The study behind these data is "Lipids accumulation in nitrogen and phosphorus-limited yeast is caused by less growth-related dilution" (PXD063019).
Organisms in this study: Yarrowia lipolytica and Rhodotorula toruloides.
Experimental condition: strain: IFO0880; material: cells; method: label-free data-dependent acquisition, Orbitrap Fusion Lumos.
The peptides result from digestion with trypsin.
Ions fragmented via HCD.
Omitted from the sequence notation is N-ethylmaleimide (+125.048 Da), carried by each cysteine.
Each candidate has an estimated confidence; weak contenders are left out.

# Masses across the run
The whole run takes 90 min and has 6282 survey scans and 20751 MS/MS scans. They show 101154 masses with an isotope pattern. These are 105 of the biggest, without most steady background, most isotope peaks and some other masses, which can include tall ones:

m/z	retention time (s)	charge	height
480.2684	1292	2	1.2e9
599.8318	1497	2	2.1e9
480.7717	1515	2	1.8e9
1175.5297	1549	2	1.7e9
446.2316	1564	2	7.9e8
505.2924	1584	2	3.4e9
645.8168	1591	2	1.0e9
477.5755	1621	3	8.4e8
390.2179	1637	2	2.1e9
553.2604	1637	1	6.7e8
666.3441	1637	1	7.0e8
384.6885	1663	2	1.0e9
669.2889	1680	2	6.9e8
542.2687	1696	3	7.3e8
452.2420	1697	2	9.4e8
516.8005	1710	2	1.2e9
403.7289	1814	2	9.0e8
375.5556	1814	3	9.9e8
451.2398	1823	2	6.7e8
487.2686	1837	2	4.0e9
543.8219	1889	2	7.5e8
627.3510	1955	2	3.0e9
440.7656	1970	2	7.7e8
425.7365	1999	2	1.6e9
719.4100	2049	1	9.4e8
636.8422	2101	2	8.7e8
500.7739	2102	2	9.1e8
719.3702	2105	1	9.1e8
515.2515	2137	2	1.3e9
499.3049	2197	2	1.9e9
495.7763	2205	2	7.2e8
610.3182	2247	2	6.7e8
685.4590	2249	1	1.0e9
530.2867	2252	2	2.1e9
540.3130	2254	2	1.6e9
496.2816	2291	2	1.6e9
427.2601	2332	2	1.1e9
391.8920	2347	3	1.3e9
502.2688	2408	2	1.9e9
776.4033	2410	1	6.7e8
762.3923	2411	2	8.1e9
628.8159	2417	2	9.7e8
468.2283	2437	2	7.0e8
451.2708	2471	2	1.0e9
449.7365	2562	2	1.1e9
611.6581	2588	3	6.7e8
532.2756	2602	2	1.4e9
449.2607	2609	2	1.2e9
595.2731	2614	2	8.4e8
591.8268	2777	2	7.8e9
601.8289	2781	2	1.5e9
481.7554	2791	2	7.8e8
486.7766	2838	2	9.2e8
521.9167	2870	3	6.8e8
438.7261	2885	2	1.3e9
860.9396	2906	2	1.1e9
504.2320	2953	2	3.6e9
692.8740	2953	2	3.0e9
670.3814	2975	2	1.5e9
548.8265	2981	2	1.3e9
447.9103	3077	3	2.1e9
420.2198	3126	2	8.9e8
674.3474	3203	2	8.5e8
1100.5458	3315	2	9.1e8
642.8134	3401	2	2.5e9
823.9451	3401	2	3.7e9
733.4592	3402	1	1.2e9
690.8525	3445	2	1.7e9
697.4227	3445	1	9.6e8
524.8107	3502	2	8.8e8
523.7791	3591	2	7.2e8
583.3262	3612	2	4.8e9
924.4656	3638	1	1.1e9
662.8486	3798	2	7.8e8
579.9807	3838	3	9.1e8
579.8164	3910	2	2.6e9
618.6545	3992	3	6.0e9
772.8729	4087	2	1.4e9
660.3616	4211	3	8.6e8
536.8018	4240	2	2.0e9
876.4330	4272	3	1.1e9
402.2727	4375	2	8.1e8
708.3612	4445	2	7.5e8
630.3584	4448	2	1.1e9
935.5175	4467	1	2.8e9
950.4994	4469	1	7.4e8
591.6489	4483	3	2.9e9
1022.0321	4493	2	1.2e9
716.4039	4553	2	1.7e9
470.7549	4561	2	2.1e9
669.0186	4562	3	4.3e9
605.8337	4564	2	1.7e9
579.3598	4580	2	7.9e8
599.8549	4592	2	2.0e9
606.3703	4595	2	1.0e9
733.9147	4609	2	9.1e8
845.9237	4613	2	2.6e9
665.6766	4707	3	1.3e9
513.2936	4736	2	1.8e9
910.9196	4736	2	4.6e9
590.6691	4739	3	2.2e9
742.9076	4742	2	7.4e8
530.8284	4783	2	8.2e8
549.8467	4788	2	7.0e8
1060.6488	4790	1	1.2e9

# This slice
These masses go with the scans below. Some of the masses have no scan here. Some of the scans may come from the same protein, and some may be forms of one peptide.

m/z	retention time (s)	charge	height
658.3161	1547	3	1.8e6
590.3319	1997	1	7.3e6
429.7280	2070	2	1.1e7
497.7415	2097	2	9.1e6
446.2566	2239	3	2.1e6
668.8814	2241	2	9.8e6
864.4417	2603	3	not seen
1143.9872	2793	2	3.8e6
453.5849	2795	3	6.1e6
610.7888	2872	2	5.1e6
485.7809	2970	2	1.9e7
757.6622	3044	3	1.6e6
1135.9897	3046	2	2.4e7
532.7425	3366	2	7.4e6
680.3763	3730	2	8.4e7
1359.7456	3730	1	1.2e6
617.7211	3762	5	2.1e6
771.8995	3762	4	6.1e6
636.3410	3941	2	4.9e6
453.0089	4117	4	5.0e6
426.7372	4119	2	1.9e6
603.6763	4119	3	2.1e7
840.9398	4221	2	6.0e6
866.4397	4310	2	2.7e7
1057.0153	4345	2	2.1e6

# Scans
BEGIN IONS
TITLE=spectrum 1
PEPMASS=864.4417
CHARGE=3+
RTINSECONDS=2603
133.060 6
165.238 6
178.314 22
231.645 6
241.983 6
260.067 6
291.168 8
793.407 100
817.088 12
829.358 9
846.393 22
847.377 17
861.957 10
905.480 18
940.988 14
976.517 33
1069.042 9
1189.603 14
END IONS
Plausible peptides:
- AAAPGSNAAASGPTGAAGQRPPLDTIGSK 0.90
Source protein: Uncharacterized protein (FGENESH: predicted gene_8.75, A0A0K3CF81)
Interpreted peaks:
y3	291.168
y18++	861.957
y19++	905.480
y20++	940.988
y21++	976.517
y23++	1069.042
y26++	1189.603
y26+++	793.407
y27+++	817.088

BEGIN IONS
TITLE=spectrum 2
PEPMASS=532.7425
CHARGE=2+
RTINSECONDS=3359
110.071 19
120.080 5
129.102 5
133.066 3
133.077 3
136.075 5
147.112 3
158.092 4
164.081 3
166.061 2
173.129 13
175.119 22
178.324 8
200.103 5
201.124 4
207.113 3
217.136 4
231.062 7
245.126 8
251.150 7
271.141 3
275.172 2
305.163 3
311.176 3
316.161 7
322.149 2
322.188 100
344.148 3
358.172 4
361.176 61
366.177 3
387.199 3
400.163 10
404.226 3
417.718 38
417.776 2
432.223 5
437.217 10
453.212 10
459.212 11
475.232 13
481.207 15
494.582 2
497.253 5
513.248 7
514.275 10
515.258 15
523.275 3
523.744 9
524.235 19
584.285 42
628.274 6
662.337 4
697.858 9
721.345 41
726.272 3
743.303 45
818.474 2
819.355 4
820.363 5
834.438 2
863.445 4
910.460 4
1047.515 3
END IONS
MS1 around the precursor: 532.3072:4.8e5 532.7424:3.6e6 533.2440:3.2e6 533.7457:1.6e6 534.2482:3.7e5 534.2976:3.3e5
Plausible peptides:
- DDIHFDFR 0.99
Source protein: BY PROTMAP: gi|472588666|gb|EMS26138.1| alkaline phosphatase D [Rhodosporidium toruloides NP11] gi|647396455|emb|CDR38676.1| RHTO0S03e12024g1_1 [Rhodosporidium toruloides] (FGENESH: predicted gene_17.48, A0A0K3CNZ7) (or a close relative)
Interpreted peaks:
y1	175.119
y2	322.188
y3	437.217
y4	584.285
y5	721.345
y5++	361.176
y6++	417.718
y7++	475.232
b2	231.062
b3	344.148
b4	481.207
b5	628.274
b6	743.303
y1-NH3	158.092
y2-NH3	305.163
a4	453.212
prec-H2O++	523.744
prec-NH3++	524.235
IH internal	251.150
DIH internal	366.177
HFD internal	400.163
DIHF internal	513.248
immonium H	110.071
immonium F	120.080

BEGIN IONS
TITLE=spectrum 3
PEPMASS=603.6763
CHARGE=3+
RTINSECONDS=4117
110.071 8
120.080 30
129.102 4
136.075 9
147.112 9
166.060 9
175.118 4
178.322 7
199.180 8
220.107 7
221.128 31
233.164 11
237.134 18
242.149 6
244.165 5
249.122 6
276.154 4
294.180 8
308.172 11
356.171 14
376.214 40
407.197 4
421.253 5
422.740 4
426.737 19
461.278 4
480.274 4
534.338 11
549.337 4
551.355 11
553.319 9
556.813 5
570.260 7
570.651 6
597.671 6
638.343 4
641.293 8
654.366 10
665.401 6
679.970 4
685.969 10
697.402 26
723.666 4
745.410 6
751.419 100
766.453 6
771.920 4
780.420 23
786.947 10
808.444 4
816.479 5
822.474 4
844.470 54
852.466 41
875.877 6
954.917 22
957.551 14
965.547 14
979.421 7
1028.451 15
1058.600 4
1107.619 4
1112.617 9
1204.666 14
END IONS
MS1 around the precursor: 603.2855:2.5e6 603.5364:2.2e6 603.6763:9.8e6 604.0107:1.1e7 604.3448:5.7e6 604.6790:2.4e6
Plausible peptides:
- VHALLYFITPTGHALR 0.99
Source protein: RHTO0S10e07316g1_1 (RHTO0S_10e07316g, A0A061B5N6)
Interpreted peaks:
y1	175.118
y5	553.319
y6	654.366
y7	751.419
y7++	376.214
y8	852.466
y8++	426.737
y9	965.547
y10	1112.617
y10++	556.813
y11++	638.343
y14++	786.947
y15+++	570.651
b2	237.134
b3	308.172
b4	421.253
b5	534.338
b6	697.402
b7	844.470
b7++	422.740
b8	957.551
b9	1058.600
a7	816.479
prec-H2O+++	597.671
ALLY internal	461.278
immonium H	110.071
immonium F	120.080
immonium Y	136.075

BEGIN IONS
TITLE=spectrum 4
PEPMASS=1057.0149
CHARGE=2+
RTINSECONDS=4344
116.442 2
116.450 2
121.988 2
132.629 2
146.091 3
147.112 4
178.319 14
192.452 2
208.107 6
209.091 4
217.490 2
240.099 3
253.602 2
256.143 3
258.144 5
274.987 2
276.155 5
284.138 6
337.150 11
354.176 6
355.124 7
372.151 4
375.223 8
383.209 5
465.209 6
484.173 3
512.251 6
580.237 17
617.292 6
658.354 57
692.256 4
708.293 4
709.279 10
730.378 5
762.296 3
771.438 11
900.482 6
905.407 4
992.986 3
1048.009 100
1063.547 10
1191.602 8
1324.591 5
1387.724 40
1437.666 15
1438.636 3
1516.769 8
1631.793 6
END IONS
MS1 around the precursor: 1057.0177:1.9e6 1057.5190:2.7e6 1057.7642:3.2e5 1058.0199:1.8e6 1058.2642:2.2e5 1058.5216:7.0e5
Plausible peptides:
- QPQQDEPVQYELPWVEK 0.99
Source protein: Replication factor C subunit 4 (RHTO0S_08e02564g, A0A061B0W2)
Interpreted peaks:
y1	147.112
y2	276.155
y3	375.223
y5	658.354
y6	771.438
y7	900.482
y8	1063.547
y9	1191.602
y11	1387.724
y12	1516.769
y13	1631.793
y16++	992.986
b3	354.176
y2-H2O	258.144
b2-H2O	208.107
b2-NH3	209.091
b3-NH3	337.150
b4-NH3	465.209
b5-NH3	580.237
b6-H2O	708.293
b6-NH3	709.279
b8-NH3	905.407
b12-H2O	1437.666
b12-NH3	1438.636
prec-H2O++	1048.009
PW-CO internal	256.143
PW internal	284.138
QQD internal	372.151
PWV internal	383.209
PWVE internal	512.251
PVQYE internal	617.292
PVQYEL internal	730.378

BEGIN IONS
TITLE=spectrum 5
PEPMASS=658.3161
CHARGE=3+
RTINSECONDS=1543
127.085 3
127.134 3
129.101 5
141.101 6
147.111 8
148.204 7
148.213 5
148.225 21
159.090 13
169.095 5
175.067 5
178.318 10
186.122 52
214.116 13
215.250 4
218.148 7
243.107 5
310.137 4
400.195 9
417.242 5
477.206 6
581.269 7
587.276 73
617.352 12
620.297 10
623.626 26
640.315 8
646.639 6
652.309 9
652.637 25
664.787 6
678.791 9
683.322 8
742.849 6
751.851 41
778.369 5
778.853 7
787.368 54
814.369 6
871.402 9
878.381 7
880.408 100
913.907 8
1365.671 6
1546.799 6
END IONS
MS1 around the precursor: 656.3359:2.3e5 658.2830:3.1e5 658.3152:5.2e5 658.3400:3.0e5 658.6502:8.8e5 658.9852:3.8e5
Plausible peptides:
- NVWAHSHGEQGH(ox)SLAQAK 0.35
- NVWAHSH(ox)GEQGHSLAQAK 0.30
Source protein: SCAMP family-domain containing protein (AAT19DRAFT_15335, A0A2T0A6X7), if the peptide is right
Interpreted peaks (best match):
y1	147.111
y2	218.148
y4	417.242
y6	617.352
y13++	683.322
y14++	751.851
y15++	787.368
y16++	880.408
y16+++	587.276
y17+++	620.297
b2	214.116
b3	400.195
b12++	678.791
b14++	778.853
b15++	814.369
b17++	913.907
y1-H2O	129.101
y14-H2O++	742.849
y15-H2O++	778.369
a2	186.122
prec-H2O+++	652.309
prec-NH3+++	652.637
immonium W	159.090

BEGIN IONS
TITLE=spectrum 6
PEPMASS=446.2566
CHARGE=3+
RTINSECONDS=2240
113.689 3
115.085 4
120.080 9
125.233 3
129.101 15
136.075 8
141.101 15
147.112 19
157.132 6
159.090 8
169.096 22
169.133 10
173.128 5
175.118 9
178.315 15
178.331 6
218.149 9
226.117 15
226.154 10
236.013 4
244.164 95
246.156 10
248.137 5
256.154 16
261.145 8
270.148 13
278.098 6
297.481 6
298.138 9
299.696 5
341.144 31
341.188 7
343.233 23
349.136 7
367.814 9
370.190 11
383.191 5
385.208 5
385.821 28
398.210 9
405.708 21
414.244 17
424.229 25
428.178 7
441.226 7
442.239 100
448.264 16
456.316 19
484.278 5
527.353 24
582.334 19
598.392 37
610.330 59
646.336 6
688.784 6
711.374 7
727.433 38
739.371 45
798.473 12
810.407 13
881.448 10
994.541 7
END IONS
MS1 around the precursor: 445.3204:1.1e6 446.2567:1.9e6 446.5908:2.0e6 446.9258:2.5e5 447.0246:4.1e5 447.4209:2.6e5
Plausible peptides:
- RPSTPAEAALVPK 0.99
Source protein: BY PROTMAP: gi|472588666|gb|EMS26138.1| alkaline phosphatase D [Rhodosporidium toruloides NP11] gi|647396455|emb|CDR38676.1| RHTO0S03e12024g1_1 [Rhodosporidium toruloides] (FGENESH: predicted gene_17.48, A0A0K3CNZ7)
Interpreted peaks:
y1	147.112
y2	244.164
y3	343.233
y4	456.316
y5	527.353
y6	598.392
y6++	299.696
y7	727.433
y8	798.473
y9++	448.264
b3	341.188
b4	442.239
b5++	270.148
b6	610.330
b7	739.371
b7++	370.190
b8	810.407
b8++	405.708
b9	881.448
b9++	441.226
b10	994.541
y1-H2O	129.101
y2-H2O	226.154
b4-H2O	424.229
b5-H2O++	261.145
a4	414.244
a6	582.334
a7	711.374
PA-CO internal	141.101
PA internal	169.096
PAE internal	298.138
PSTP internal	383.191
EAAL internal	385.208

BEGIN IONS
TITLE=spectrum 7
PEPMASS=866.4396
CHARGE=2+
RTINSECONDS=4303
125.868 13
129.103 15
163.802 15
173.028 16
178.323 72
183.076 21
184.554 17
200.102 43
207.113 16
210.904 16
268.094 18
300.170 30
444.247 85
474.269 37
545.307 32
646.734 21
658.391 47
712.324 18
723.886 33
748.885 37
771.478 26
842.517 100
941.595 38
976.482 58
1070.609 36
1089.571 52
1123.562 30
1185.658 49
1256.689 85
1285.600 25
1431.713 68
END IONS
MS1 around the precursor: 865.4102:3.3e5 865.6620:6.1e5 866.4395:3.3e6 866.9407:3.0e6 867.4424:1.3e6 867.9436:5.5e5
Plausible peptides:
- TDSTAADEVALLAGAAGAK 0.99
Source protein: Uncharacterized protein (FGENESH: predicted gene_8.75, A0A0K3CF81)
Interpreted peaks:
y6	474.269
y7	545.307
y8	658.391
y9	771.478
y10	842.517
y11	941.595
y12	1070.609
y13	1185.658
y14	1256.689
y1-H2O	129.103
AGA internal	200.102

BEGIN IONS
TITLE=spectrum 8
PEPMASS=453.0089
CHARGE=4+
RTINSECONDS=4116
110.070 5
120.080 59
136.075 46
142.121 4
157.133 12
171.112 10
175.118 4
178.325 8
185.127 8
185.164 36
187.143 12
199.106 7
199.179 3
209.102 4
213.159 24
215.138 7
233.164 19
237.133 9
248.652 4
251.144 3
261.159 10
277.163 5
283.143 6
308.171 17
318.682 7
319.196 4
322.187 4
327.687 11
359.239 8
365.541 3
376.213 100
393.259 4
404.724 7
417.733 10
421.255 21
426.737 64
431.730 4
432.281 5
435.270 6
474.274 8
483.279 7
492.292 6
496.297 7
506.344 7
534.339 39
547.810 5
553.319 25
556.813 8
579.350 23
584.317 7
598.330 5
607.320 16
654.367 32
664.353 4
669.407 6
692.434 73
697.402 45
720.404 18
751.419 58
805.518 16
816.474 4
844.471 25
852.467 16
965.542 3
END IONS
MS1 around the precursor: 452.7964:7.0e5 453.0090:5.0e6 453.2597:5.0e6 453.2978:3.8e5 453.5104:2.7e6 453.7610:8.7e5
Same neutral mass as scan 3, at another charge and at about the same time. Recurring here: scan 3's y5, y6, y7, y7++, y8, y8++, y9 and y10++.
Plausible peptides:
- VHALLYFITPTGHALR 0.99
Source protein: RHTO0S10e07316g1_1 (RHTO0S_10e07316g, A0A061B5N6)
Interpreted peaks:
y1	175.118
y3	359.239
y4	496.297
y4++	248.652
y5	553.319
y5++	277.163
y6	654.367
y6++	327.687
y7	751.419
y7++	376.213
y7+++	251.144
y8	852.467
y8++	426.737
y9	965.542
y9++	483.279
y10++	556.813
b2	237.133
b3	308.171
b4	421.255
b5	534.339
b6	697.402
b7	844.471
y6-H2O++	318.682
y8-H2O++	417.733
y9-H2O++	474.274
y10-H2O++	547.810
a4	393.259
a5	506.344
a6	669.407
a7	816.474
AL-CO internal	157.133
TP-CO internal	171.112
AL internal	185.127
IT-CO internal	187.143
TP internal	199.106
HA internal	209.102
IT internal	215.138
FI-CO internal	233.164
FI internal	261.159
HAL internal	322.187
HALL internal	435.270
immonium H	110.070
immonium F	120.080
immonium Y	136.075
Likely also present: VLIFIATK, 2+, precursor 452.80. Ions: b2 213.159, y3 319.196, y4 432.281, y5 579.350, y6 692.434, y7 805.518

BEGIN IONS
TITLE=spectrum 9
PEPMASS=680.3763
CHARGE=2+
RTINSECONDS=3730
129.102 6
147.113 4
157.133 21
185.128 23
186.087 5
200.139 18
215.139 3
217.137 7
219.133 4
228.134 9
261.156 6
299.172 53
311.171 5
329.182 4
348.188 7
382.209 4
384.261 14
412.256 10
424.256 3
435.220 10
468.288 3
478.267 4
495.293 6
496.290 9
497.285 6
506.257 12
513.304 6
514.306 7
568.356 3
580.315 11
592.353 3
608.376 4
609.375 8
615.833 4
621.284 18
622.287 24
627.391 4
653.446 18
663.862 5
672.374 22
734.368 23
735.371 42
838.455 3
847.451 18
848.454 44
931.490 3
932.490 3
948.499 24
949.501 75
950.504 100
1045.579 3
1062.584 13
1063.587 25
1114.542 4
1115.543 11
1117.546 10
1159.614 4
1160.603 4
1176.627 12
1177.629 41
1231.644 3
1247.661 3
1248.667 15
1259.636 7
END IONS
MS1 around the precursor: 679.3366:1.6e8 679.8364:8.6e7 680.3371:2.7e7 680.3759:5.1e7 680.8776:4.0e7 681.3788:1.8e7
Plausible peptides:
- LANLTLLDASSNK 0.99
Source protein: CCR4-Not complex 3'-5'-exoribonuclease subunit Ccr4 (Rt10032_c03g1422, A0A511KBR4)
Interpreted peaks:
y1	147.113
y2	261.156
y3	348.188
y4	435.220
y5	506.257
y6	621.284
y7	734.368
y8	847.451
y9	948.499
b2	185.128
b3	299.172
b4	412.256
b5	513.304
y1-H2O	129.102
b5-H2O	495.293
b6-H2O	608.376
a2	157.133
a4	384.261
NLT-H2O internal	311.171
NLT internal	329.182

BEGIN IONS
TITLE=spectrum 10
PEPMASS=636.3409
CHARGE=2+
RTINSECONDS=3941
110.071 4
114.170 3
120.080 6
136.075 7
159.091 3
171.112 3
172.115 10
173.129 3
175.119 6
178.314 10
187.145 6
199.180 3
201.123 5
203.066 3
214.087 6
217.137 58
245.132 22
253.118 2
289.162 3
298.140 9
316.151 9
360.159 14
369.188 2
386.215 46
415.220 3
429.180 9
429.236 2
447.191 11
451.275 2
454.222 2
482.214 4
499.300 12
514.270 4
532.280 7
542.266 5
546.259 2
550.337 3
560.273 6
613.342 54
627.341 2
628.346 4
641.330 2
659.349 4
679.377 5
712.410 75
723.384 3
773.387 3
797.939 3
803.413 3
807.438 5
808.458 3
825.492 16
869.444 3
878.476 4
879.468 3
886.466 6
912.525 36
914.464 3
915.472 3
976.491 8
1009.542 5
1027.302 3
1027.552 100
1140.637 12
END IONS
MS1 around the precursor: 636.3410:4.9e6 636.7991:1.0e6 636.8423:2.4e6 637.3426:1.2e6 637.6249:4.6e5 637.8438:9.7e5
Plausible peptides:
- MLDSLVNLPNR 0.99
Source protein: RHTO0S14e00518g1_1 (RHTO0S_14e00518g, A0A061BB50)
Interpreted peaks:
y1	175.119
y2	289.162
y3	386.215
y4	499.300
y5	613.342
y6	712.410
y7	825.492
y8	912.525
y9	1027.552
y10	1140.637
b2	245.132
b3	360.159
b4	447.191
b5	560.273
b6	659.349
b7	773.387
b8	886.466
y3-NH3	369.188
y9-H2O	1009.542
b4-H2O	429.180
b5-H2O	542.266
b6-H2O	641.330
b8-NH3	869.444
a2	217.137
a5	532.280
prec-H2O++	627.341
SL-CO internal	173.129
SL internal	201.123
DS internal	203.066
LDS-H2O internal	298.140
LDS internal	316.151
DSLV internal	415.220
LDSL internal	429.236

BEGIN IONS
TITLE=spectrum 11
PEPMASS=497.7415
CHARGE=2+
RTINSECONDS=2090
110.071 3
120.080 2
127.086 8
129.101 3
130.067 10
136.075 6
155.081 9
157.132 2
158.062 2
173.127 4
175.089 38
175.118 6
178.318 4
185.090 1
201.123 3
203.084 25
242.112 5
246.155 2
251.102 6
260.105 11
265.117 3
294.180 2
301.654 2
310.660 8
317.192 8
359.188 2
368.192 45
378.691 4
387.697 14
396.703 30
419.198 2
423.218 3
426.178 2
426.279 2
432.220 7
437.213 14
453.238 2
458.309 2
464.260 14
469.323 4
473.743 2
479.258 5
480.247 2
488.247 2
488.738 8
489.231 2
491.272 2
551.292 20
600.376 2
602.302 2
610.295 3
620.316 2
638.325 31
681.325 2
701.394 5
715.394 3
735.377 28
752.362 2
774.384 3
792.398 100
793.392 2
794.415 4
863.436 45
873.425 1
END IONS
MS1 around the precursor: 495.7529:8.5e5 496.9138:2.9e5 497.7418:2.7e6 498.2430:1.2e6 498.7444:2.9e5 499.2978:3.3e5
Plausible peptides:
- MAGPSSFAAR 0.99
Source protein: RHTO0S10e07316g1_1 (RHTO0S_10e07316g, A0A061B5N6)
Interpreted peaks:
y1	175.118
y2	246.155
y3	317.192
y4	464.260
y5	551.292
y6	638.325
y7	735.377
y7++	368.192
y8	792.398
y8++	396.703
y9	863.436
y9++	432.220
b2	203.084
b3	260.105
y6-H2O	620.316
y6-H2O++	310.660
y7-H2O++	359.188
y8-H2O	774.384
y8-H2O++	387.697
y9-H2O++	423.218
b5-H2O	426.178
a2	175.089
prec-H2O++	488.738
prec-NH3++	489.231
GP-CO internal	127.086
GP internal	155.081
PS internal	185.090
GPS internal	242.112
immonium F	120.080

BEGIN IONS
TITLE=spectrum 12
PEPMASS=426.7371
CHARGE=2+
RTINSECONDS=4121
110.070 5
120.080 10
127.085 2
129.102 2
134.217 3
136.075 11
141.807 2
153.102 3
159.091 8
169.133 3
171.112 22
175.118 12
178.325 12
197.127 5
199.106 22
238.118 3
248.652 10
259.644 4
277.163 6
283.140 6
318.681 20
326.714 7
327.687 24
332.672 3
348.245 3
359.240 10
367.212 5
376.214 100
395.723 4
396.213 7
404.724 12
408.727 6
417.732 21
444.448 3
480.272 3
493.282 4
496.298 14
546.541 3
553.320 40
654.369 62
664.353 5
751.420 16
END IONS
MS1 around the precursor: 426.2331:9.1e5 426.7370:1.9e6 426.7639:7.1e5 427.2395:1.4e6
Compared with scan 8, the neutral mass is about 956.55 Da lighter. Recurring here: scan 8's y4, y4++, y5, y5++, y6, y6++, y7 and y7++.
Plausible peptides:
- TPTGHALR 0.99
Source protein: RHTO0S10e07316g1_1 (RHTO0S_10e07316g, A0A061B5N6)
Interpreted peaks:
y1	175.118
y3	359.240
y4	496.298
y4++	248.652
y5	553.320
y5++	277.163
y6	654.369
y6++	327.687
y7	751.420
y7++	376.214
b2	199.106
b6++	283.140
y6-H2O++	318.681
y7-H2O++	367.212
a2	171.112
prec-H2O++	417.732
immonium H	110.070

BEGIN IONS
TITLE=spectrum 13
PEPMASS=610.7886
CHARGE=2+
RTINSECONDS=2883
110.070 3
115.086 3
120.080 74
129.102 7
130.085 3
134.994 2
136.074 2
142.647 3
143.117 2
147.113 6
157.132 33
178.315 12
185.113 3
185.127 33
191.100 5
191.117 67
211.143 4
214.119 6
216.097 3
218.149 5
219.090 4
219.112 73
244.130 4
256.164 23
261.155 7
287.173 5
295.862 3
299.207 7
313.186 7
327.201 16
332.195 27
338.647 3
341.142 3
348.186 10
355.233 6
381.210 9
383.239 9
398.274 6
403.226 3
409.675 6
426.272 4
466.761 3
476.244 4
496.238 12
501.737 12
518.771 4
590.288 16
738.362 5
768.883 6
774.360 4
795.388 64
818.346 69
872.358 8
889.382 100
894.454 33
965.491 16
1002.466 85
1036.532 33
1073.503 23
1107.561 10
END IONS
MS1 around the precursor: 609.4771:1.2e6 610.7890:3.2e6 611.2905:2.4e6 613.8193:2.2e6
Plausible peptides:
- FALACNQSNK 0.99
Source protein: Replication factor C subunit 4 (RHTO0S_08e02564g, A0A061B0W2)
Interpreted peaks:
y1	147.113
y2	261.155
y3	348.186
y4	476.244
y5	590.288
y6	818.346
y6++	409.675
y7	889.382
y8	1002.466
y8++	501.737
y9	1073.503
b2	219.112
b3	332.195
y1-H2O	129.102
y1-NH3	130.085
y2-NH3	244.130
y7-NH3	872.358
a2	191.117
AL-CO internal	157.132
AL internal	185.127
QS internal	216.097
ALA internal	256.164
immonium F	120.080

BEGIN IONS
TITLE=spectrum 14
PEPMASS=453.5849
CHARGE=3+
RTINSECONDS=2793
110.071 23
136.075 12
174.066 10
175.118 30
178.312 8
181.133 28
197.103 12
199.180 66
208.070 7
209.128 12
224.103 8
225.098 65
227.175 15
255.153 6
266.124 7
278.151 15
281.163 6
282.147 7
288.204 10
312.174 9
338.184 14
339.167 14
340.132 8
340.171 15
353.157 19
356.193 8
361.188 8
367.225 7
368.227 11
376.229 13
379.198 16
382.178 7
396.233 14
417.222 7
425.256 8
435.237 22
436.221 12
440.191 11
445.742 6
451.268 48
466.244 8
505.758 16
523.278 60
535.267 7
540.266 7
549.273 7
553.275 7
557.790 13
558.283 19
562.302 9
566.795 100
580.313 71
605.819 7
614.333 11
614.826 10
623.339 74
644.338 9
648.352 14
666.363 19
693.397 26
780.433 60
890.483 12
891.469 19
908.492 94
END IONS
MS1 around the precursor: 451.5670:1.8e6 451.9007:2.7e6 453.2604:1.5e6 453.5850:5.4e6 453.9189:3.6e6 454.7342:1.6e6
Plausible peptides:
- LLSHQSLEYLR 0.99
Source protein: CCR4-Not complex 3'-5'-exoribonuclease subunit Ccr4 (Rt10032_c03g1422, A0A511KBR4)
Interpreted peaks:
y1	175.118
y2	288.204
y4	580.313
y5	693.397
y6	780.433
y8++	523.278
y9++	566.795
y10++	623.339
b2	227.175
b4	451.268
b6	666.363
b8	908.492
y4-NH3++	282.147
y9-H2O++	557.790
y9-NH3++	558.283
y10-H2O++	614.333
y10-NH3++	614.826
b5-NH3	562.302
b5-H2O++	281.163
b6-H2O	648.352
b8-H2O	890.483
b8-NH3	891.469
b8-H2O++	445.742
a2	199.180
SH-CO internal	197.103
SH internal	225.098
LSH internal	338.184
SHQ internal	353.157
SHQS internal	440.191
LSHQ internal	466.244
immonium H	110.071
immonium Y	136.075

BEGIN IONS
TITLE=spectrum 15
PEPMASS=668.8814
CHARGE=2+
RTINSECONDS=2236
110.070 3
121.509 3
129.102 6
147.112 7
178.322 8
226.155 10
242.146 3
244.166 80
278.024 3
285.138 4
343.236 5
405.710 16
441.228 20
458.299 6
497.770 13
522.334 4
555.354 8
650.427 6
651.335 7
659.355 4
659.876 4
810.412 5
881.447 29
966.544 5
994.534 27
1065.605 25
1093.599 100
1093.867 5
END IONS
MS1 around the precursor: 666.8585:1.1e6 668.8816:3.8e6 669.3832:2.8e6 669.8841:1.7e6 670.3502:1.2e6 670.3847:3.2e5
The same neutral mass as scan 6, in a different charge state and at about the same time. Recurring here: that scan's b8, b8++, b9, b9++, b10, y1, y2 and y3.
Plausible peptides:
- RPSTPAEAALVPK 0.90
Source protein: BY PROTMAP: gi|472588666|gb|EMS26138.1| alkaline phosphatase D [Rhodosporidium toruloides NP11] gi|647396455|emb|CDR38676.1| RHTO0S03e12024g1_1 [Rhodosporidium toruloides] (FGENESH: predicted gene_17.48, A0A0K3CNZ7)
Interpreted peaks:
y1	147.112
y2	244.166
y3	343.236
b8	810.412
b8++	405.710
b9	881.447
b9++	441.228
b10	994.534
b10++	497.770
b11	1093.599
y1-H2O	129.102
y2-H2O	226.155
a11	1065.605
prec-H2O++	659.876

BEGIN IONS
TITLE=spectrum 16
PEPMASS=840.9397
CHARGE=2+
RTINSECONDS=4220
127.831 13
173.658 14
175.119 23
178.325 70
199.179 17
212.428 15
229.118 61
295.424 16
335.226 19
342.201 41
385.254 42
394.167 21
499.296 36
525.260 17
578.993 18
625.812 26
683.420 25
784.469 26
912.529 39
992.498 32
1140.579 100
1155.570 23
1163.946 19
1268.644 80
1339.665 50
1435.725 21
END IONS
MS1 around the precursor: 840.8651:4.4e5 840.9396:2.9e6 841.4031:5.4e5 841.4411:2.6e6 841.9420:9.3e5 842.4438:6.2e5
Plausible peptides:
- VELAQCQTALNPLR 0.99
Source protein: mRNA cap guanine-N(7) methyltransferase (RHTO0S_07e02322g, A0A061AY99)
Interpreted peaks:
y1	175.119
y3	385.254
y4	499.296
y6	683.420
y7	784.469
y8	912.529
y9	1140.579
y10	1268.644
y11	1339.665
b2	229.118
b3	342.201
y10-H2O++	625.812
y12-NH3	1435.725

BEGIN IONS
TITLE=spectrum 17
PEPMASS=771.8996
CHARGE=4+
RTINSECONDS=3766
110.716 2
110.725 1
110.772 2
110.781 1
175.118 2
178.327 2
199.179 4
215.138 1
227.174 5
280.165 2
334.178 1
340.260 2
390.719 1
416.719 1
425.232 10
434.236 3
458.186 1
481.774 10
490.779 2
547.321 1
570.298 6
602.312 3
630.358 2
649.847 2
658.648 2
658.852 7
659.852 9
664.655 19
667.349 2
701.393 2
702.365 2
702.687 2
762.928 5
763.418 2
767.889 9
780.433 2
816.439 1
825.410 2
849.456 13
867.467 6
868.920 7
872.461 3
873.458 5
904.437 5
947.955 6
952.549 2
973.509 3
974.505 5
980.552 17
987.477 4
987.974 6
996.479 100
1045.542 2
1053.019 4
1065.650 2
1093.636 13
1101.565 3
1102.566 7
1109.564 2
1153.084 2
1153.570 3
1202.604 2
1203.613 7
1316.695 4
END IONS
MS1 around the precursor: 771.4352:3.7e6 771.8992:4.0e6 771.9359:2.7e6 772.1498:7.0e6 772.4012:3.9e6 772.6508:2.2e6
Plausible peptides:
- RALNDPLSLLPSASDSEPGSPTSPHLNRR 0.99
Source protein: BY PROTMAP: gi|472588666|gb|EMS26138.1| alkaline phosphatase D [Rhodosporidium toruloides NP11] gi|647396455|emb|CDR38676.1| RHTO0S03e12024g1_1 [Rhodosporidium toruloides] (FGENESH: predicted gene_17.48, A0A0K3CNZ7)
Interpreted peaks:
y1	175.118
y12++	659.852
y14++	767.889
y15++	825.410
y16++	868.920
y17++	904.437
y18++	947.955
y19++	996.479
y19+++	664.655
y21++	1109.564
y22++	1153.084
b5	570.298
b6	667.349
b6++	334.178
b7	780.433
b7++	390.719
b8	867.467
b8++	434.236
b9	980.552
b9++	490.779
b10	1093.636
b10++	547.321
b21++	1053.019
y19-H2O++	987.477
y19-NH3++	987.974
b8-H2O	849.456
b8-H2O++	425.232
b9-H2O++	481.774
b12-H2O++	630.358
LL-CO internal	199.179
LL internal	227.174
PSASD internal	458.186

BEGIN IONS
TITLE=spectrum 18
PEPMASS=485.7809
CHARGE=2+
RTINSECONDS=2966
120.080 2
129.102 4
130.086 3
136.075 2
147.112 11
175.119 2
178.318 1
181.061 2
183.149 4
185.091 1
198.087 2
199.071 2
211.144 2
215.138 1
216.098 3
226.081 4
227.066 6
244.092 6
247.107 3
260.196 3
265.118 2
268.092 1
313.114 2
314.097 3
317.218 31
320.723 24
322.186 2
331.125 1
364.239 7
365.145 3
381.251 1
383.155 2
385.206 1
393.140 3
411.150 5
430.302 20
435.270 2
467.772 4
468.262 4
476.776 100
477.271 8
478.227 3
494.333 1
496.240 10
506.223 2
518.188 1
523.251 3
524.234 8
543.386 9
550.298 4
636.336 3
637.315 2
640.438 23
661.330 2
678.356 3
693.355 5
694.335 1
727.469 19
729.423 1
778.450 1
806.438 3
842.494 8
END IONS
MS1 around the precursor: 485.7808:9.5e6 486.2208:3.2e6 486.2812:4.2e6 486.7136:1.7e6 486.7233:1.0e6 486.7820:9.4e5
Plausible peptides:
- QDSPIIGLK 0.99
Source protein: mRNA cap guanine-N(7) methyltransferase (RHTO0S_07e02322g, A0A061AY99)
Interpreted peaks:
y1	147.112
y2	260.196
y3	317.218
y4	430.302
y5	543.386
y6	640.438
y6++	320.723
y7	727.469
y7++	364.239
y8	842.494
b2	244.092
b3	331.125
y1-H2O	129.102
y1-NH3	130.086
b2-H2O	226.081
b2-NH3	227.066
b3-H2O	313.114
b3-NH3	314.097
b4-NH3	411.150
b5-H2O	523.251
b5-NH3	524.234
b6-H2O	636.336
b6-NH3	637.315
b7-H2O	693.355
b7-NH3	694.335
b8-H2O	806.438
a2	216.098
prec-H2O++	476.776
prec-NH3++	477.271
PI-CO internal	183.149
SP internal	185.091
PI internal	211.144
PIIG internal	381.251
PIIGL internal	494.333

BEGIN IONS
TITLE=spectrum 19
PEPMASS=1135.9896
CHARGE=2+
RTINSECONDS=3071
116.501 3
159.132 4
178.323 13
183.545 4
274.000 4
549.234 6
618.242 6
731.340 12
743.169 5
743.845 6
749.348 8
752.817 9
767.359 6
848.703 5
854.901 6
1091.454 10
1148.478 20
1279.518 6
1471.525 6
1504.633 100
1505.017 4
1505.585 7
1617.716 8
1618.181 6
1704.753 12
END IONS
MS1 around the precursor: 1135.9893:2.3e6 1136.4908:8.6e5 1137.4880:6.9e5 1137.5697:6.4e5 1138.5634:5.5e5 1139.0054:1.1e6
Plausible peptides:
- TGGSTYSLPQMGGGGGGGEDMQAR 0.90
Source protein: SCAMP family-domain containing protein (AAT19DRAFT_15335, A0A2T0A6X7)
Interpreted peaks:
y12	1091.454
y13	1148.478
y14	1279.518
y16	1504.633
y16++	752.817
y17	1617.716
y18	1704.753
b8	767.359
b6-H2O	549.234
b8-H2O	749.348

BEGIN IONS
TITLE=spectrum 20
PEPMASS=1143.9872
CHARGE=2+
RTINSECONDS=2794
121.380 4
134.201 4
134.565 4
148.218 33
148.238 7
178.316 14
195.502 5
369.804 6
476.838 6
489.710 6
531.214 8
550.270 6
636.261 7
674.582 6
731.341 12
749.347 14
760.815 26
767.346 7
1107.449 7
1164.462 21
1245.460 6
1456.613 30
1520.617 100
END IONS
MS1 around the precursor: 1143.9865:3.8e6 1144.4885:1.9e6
Against scan 19, the neutral mass is about 16.00 Da heavier. Recurring here: that scan's b8. Moved by the same mass, divided by the ion's charge: scan 19's y12 to 1107.449, y13 to 1164.462, y16 to 1520.617, y16++ to 760.815.
Plausible peptides:
- TGGSTYSLPQMGGGGGGGEDM(ox)QAR 0.60
Source protein: SCAMP family-domain containing protein (AAT19DRAFT_15335, A0A2T0A6X7), if the peptide is right
Interpreted peaks:
y12	1107.449
y13	1164.462
y16	1520.617
y16++	760.815
b8	767.346
y16-CH4SO	1456.613
b7-H2O	636.261
b8-H2O	749.347

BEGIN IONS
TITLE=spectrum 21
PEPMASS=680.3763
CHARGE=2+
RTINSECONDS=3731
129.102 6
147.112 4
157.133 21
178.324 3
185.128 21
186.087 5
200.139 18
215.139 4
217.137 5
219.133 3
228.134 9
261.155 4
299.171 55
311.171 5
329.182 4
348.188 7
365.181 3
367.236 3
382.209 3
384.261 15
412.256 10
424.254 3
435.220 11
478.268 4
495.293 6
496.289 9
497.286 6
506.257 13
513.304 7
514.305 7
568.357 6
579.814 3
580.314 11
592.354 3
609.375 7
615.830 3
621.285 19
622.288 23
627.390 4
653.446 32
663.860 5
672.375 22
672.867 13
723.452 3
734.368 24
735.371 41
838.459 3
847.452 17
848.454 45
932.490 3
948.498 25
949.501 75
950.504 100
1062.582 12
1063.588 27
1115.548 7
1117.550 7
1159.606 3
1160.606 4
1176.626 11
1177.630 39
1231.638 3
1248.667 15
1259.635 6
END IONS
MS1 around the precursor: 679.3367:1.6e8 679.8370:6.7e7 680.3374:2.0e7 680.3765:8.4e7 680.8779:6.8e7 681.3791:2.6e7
The same precursor as scan 9 and at about the same time. The peaks in common include that scan's y2, y3, y4, y5, y6, y7, y8 and y9.
Plausible peptides:
- LANLTLLDASSNK 0.99
Source protein: CCR4-Not complex 3'-5'-exoribonuclease subunit Ccr4 (Rt10032_c03g1422, A0A511KBR4)
Interpreted peaks:
y1	147.112
y2	261.155
y3	348.188
y4	435.220
y5	506.257
y6	621.285
y7	734.368
y8	847.452
y9	948.498
b2	185.128
b3	299.171
b4	412.256
b5	513.304
y1-H2O	129.102
b5-H2O	495.293
a2	157.133
a4	384.261
NLT-H2O internal	311.171
NLT internal	329.182

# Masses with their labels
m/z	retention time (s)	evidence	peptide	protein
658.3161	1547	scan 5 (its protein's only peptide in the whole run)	NVWAHSHGEQGH(ox)SLAQAK (only a guess)	SCAMP family-domain containing protein (A0A2T0A6X7), if the peptide is right (rests on one peptide)
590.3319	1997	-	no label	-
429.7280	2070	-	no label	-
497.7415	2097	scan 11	MAGPSSFAAR	RHTO0S10e07316g1_1 (A0A061B5N6)
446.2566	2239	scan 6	RPSTPAEAALVPK	BY PROTMAP: gi|472588666|gb|EMS26138.1| alkaline phosphatase D [Rhodosporidium toruloides NP11] gi|647396455|emb|CDR38676.1| RHTO0S03e12024g1_1 [Rhodosporidium toruloides] (A0A0K3CNZ7)
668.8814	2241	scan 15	RPSTPAEAALVPK	BY PROTMAP: gi|472588666|gb|EMS26138.1| alkaline phosphatase D [Rhodosporidium toruloides NP11] gi|647396455|emb|CDR38676.1| RHTO0S03e12024g1_1 [Rhodosporidium toruloides] (A0A0K3CNZ7)
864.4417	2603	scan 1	AAAPGSNAAASGPTGAAGQRPPLDTIGSK	Uncharacterized protein (A0A0K3CF81)
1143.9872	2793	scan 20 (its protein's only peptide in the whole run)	TGGSTYSLPQMGGGGGGGEDM(ox)QAR (uncertain)	SCAMP family-domain containing protein (A0A2T0A6X7), if the peptide is right (rests on one peptide)
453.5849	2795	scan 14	LLSHQSLEYLR	CCR4-Not complex 3'-5'-exoribonuclease subunit Ccr4 (A0A511KBR4)
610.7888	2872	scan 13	FALACNQSNK	Replication factor C subunit 4 (A0A061B0W2)
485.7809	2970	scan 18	QDSPIIGLK	mRNA cap guanine-N(7) methyltransferase (A0A061AY99)
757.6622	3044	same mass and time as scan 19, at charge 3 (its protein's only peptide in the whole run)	TGGSTYSLPQMGGGGGGGEDMQAR	SCAMP family-domain containing protein (A0A2T0A6X7) (rests on one peptide)
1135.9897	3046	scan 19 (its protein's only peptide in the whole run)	TGGSTYSLPQMGGGGGGGEDMQAR	SCAMP family-domain containing protein (A0A2T0A6X7) (rests on one peptide)
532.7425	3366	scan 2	DDIHFDFR	BY PROTMAP: gi|472588666|gb|EMS26138.1| alkaline phosphatase D [Rhodosporidium toruloides NP11] gi|647396455|emb|CDR38676.1| RHTO0S03e12024g1_1 [Rhodosporidium toruloides] (A0A0K3CNZ7) (or a close relative)
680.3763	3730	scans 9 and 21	LANLTLLDASSNK	CCR4-Not complex 3'-5'-exoribonuclease subunit Ccr4 (A0A511KBR4)
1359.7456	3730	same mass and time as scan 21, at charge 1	LANLTLLDASSNK	CCR4-Not complex 3'-5'-exoribonuclease subunit Ccr4 (A0A511KBR4)
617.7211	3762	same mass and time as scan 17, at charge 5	RALNDPLSLLPSASDSEPGSPTSPHLNRR	BY PROTMAP: gi|472588666|gb|EMS26138.1| alkaline phosphatase D [Rhodosporidium toruloides NP11] gi|647396455|emb|CDR38676.1| RHTO0S03e12024g1_1 [Rhodosporidium toruloides] (A0A0K3CNZ7)
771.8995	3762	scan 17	RALNDPLSLLPSASDSEPGSPTSPHLNRR	BY PROTMAP: gi|472588666|gb|EMS26138.1| alkaline phosphatase D [Rhodosporidium toruloides NP11] gi|647396455|emb|CDR38676.1| RHTO0S03e12024g1_1 [Rhodosporidium toruloides] (A0A0K3CNZ7)
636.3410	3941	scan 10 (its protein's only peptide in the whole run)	MLDSLVNLPNR	RHTO0S14e00518g1_1 (A0A061BB50) (rests on one peptide)
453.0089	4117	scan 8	VHALLYFITPTGHALR	RHTO0S10e07316g1_1 (A0A061B5N6)
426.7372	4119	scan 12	TPTGHALR	RHTO0S10e07316g1_1 (A0A061B5N6)
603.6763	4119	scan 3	VHALLYFITPTGHALR	RHTO0S10e07316g1_1 (A0A061B5N6)
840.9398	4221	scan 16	VELAQCQTALNPLR	mRNA cap guanine-N(7) methyltransferase (A0A061AY99)
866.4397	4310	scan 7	TDSTAADEVALLAGAAGAK	Uncharacterized protein (A0A0K3CF81)
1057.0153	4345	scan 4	QPQQDEPVQYELPWVEK	Replication factor C subunit 4 (A0A061B0W2)

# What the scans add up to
- Scans 1 and 7: 2 peptides of Uncharacterized protein (FGENESH: predicted gene_8.75, A0A0K3CF81). These scans cover residues 244-262 and 996-1024 of its 1235 residues.
- Scans 2, 6, 15 and 17: 3 peptides of BY PROTMAP: gi|472588666|gb|EMS26138.1| alkaline phosphatase D [Rhodosporidium toruloides NP11] gi|647396455|emb|CDR38676.1| RHTO0S03e12024g1_1 [Rhodosporidium toruloides] (FGENESH: predicted gene_17.48, A0A0K3CNZ7). These scans cover residues 56-68, 128-156 and 491-498 of its 726 residues. 1 of the peptides could also come from a close relative.
- Scans 3, 8, 11 and 12: 3 peptides of RHTO0S10e07316g1_1 (RHTO0S_10e07316g, A0A061B5N6). These scans cover residues 1-10 and 128-143 of its 407 residues.
- Scans 4 and 13: 2 peptides of Replication factor C subunit 4 (RHTO0S_08e02564g, A0A061B0W2). These scans cover residues 18-34 and 161-170 of its 359 residues.
- Scans 9, 14 and 21: 2 peptides of CCR4-Not complex 3'-5'-exoribonuclease subunit Ccr4 (Rt10032_c03g1422, A0A511KBR4). These scans cover residues 260-270 and 633-645 of its 1089 residues.
- Scans 16 and 18: 2 peptides of mRNA cap guanine-N(7) methyltransferase (RHTO0S_07e02322g, A0A061AY99). These scans cover residues 39-52 and 137-145 of its 418 residues.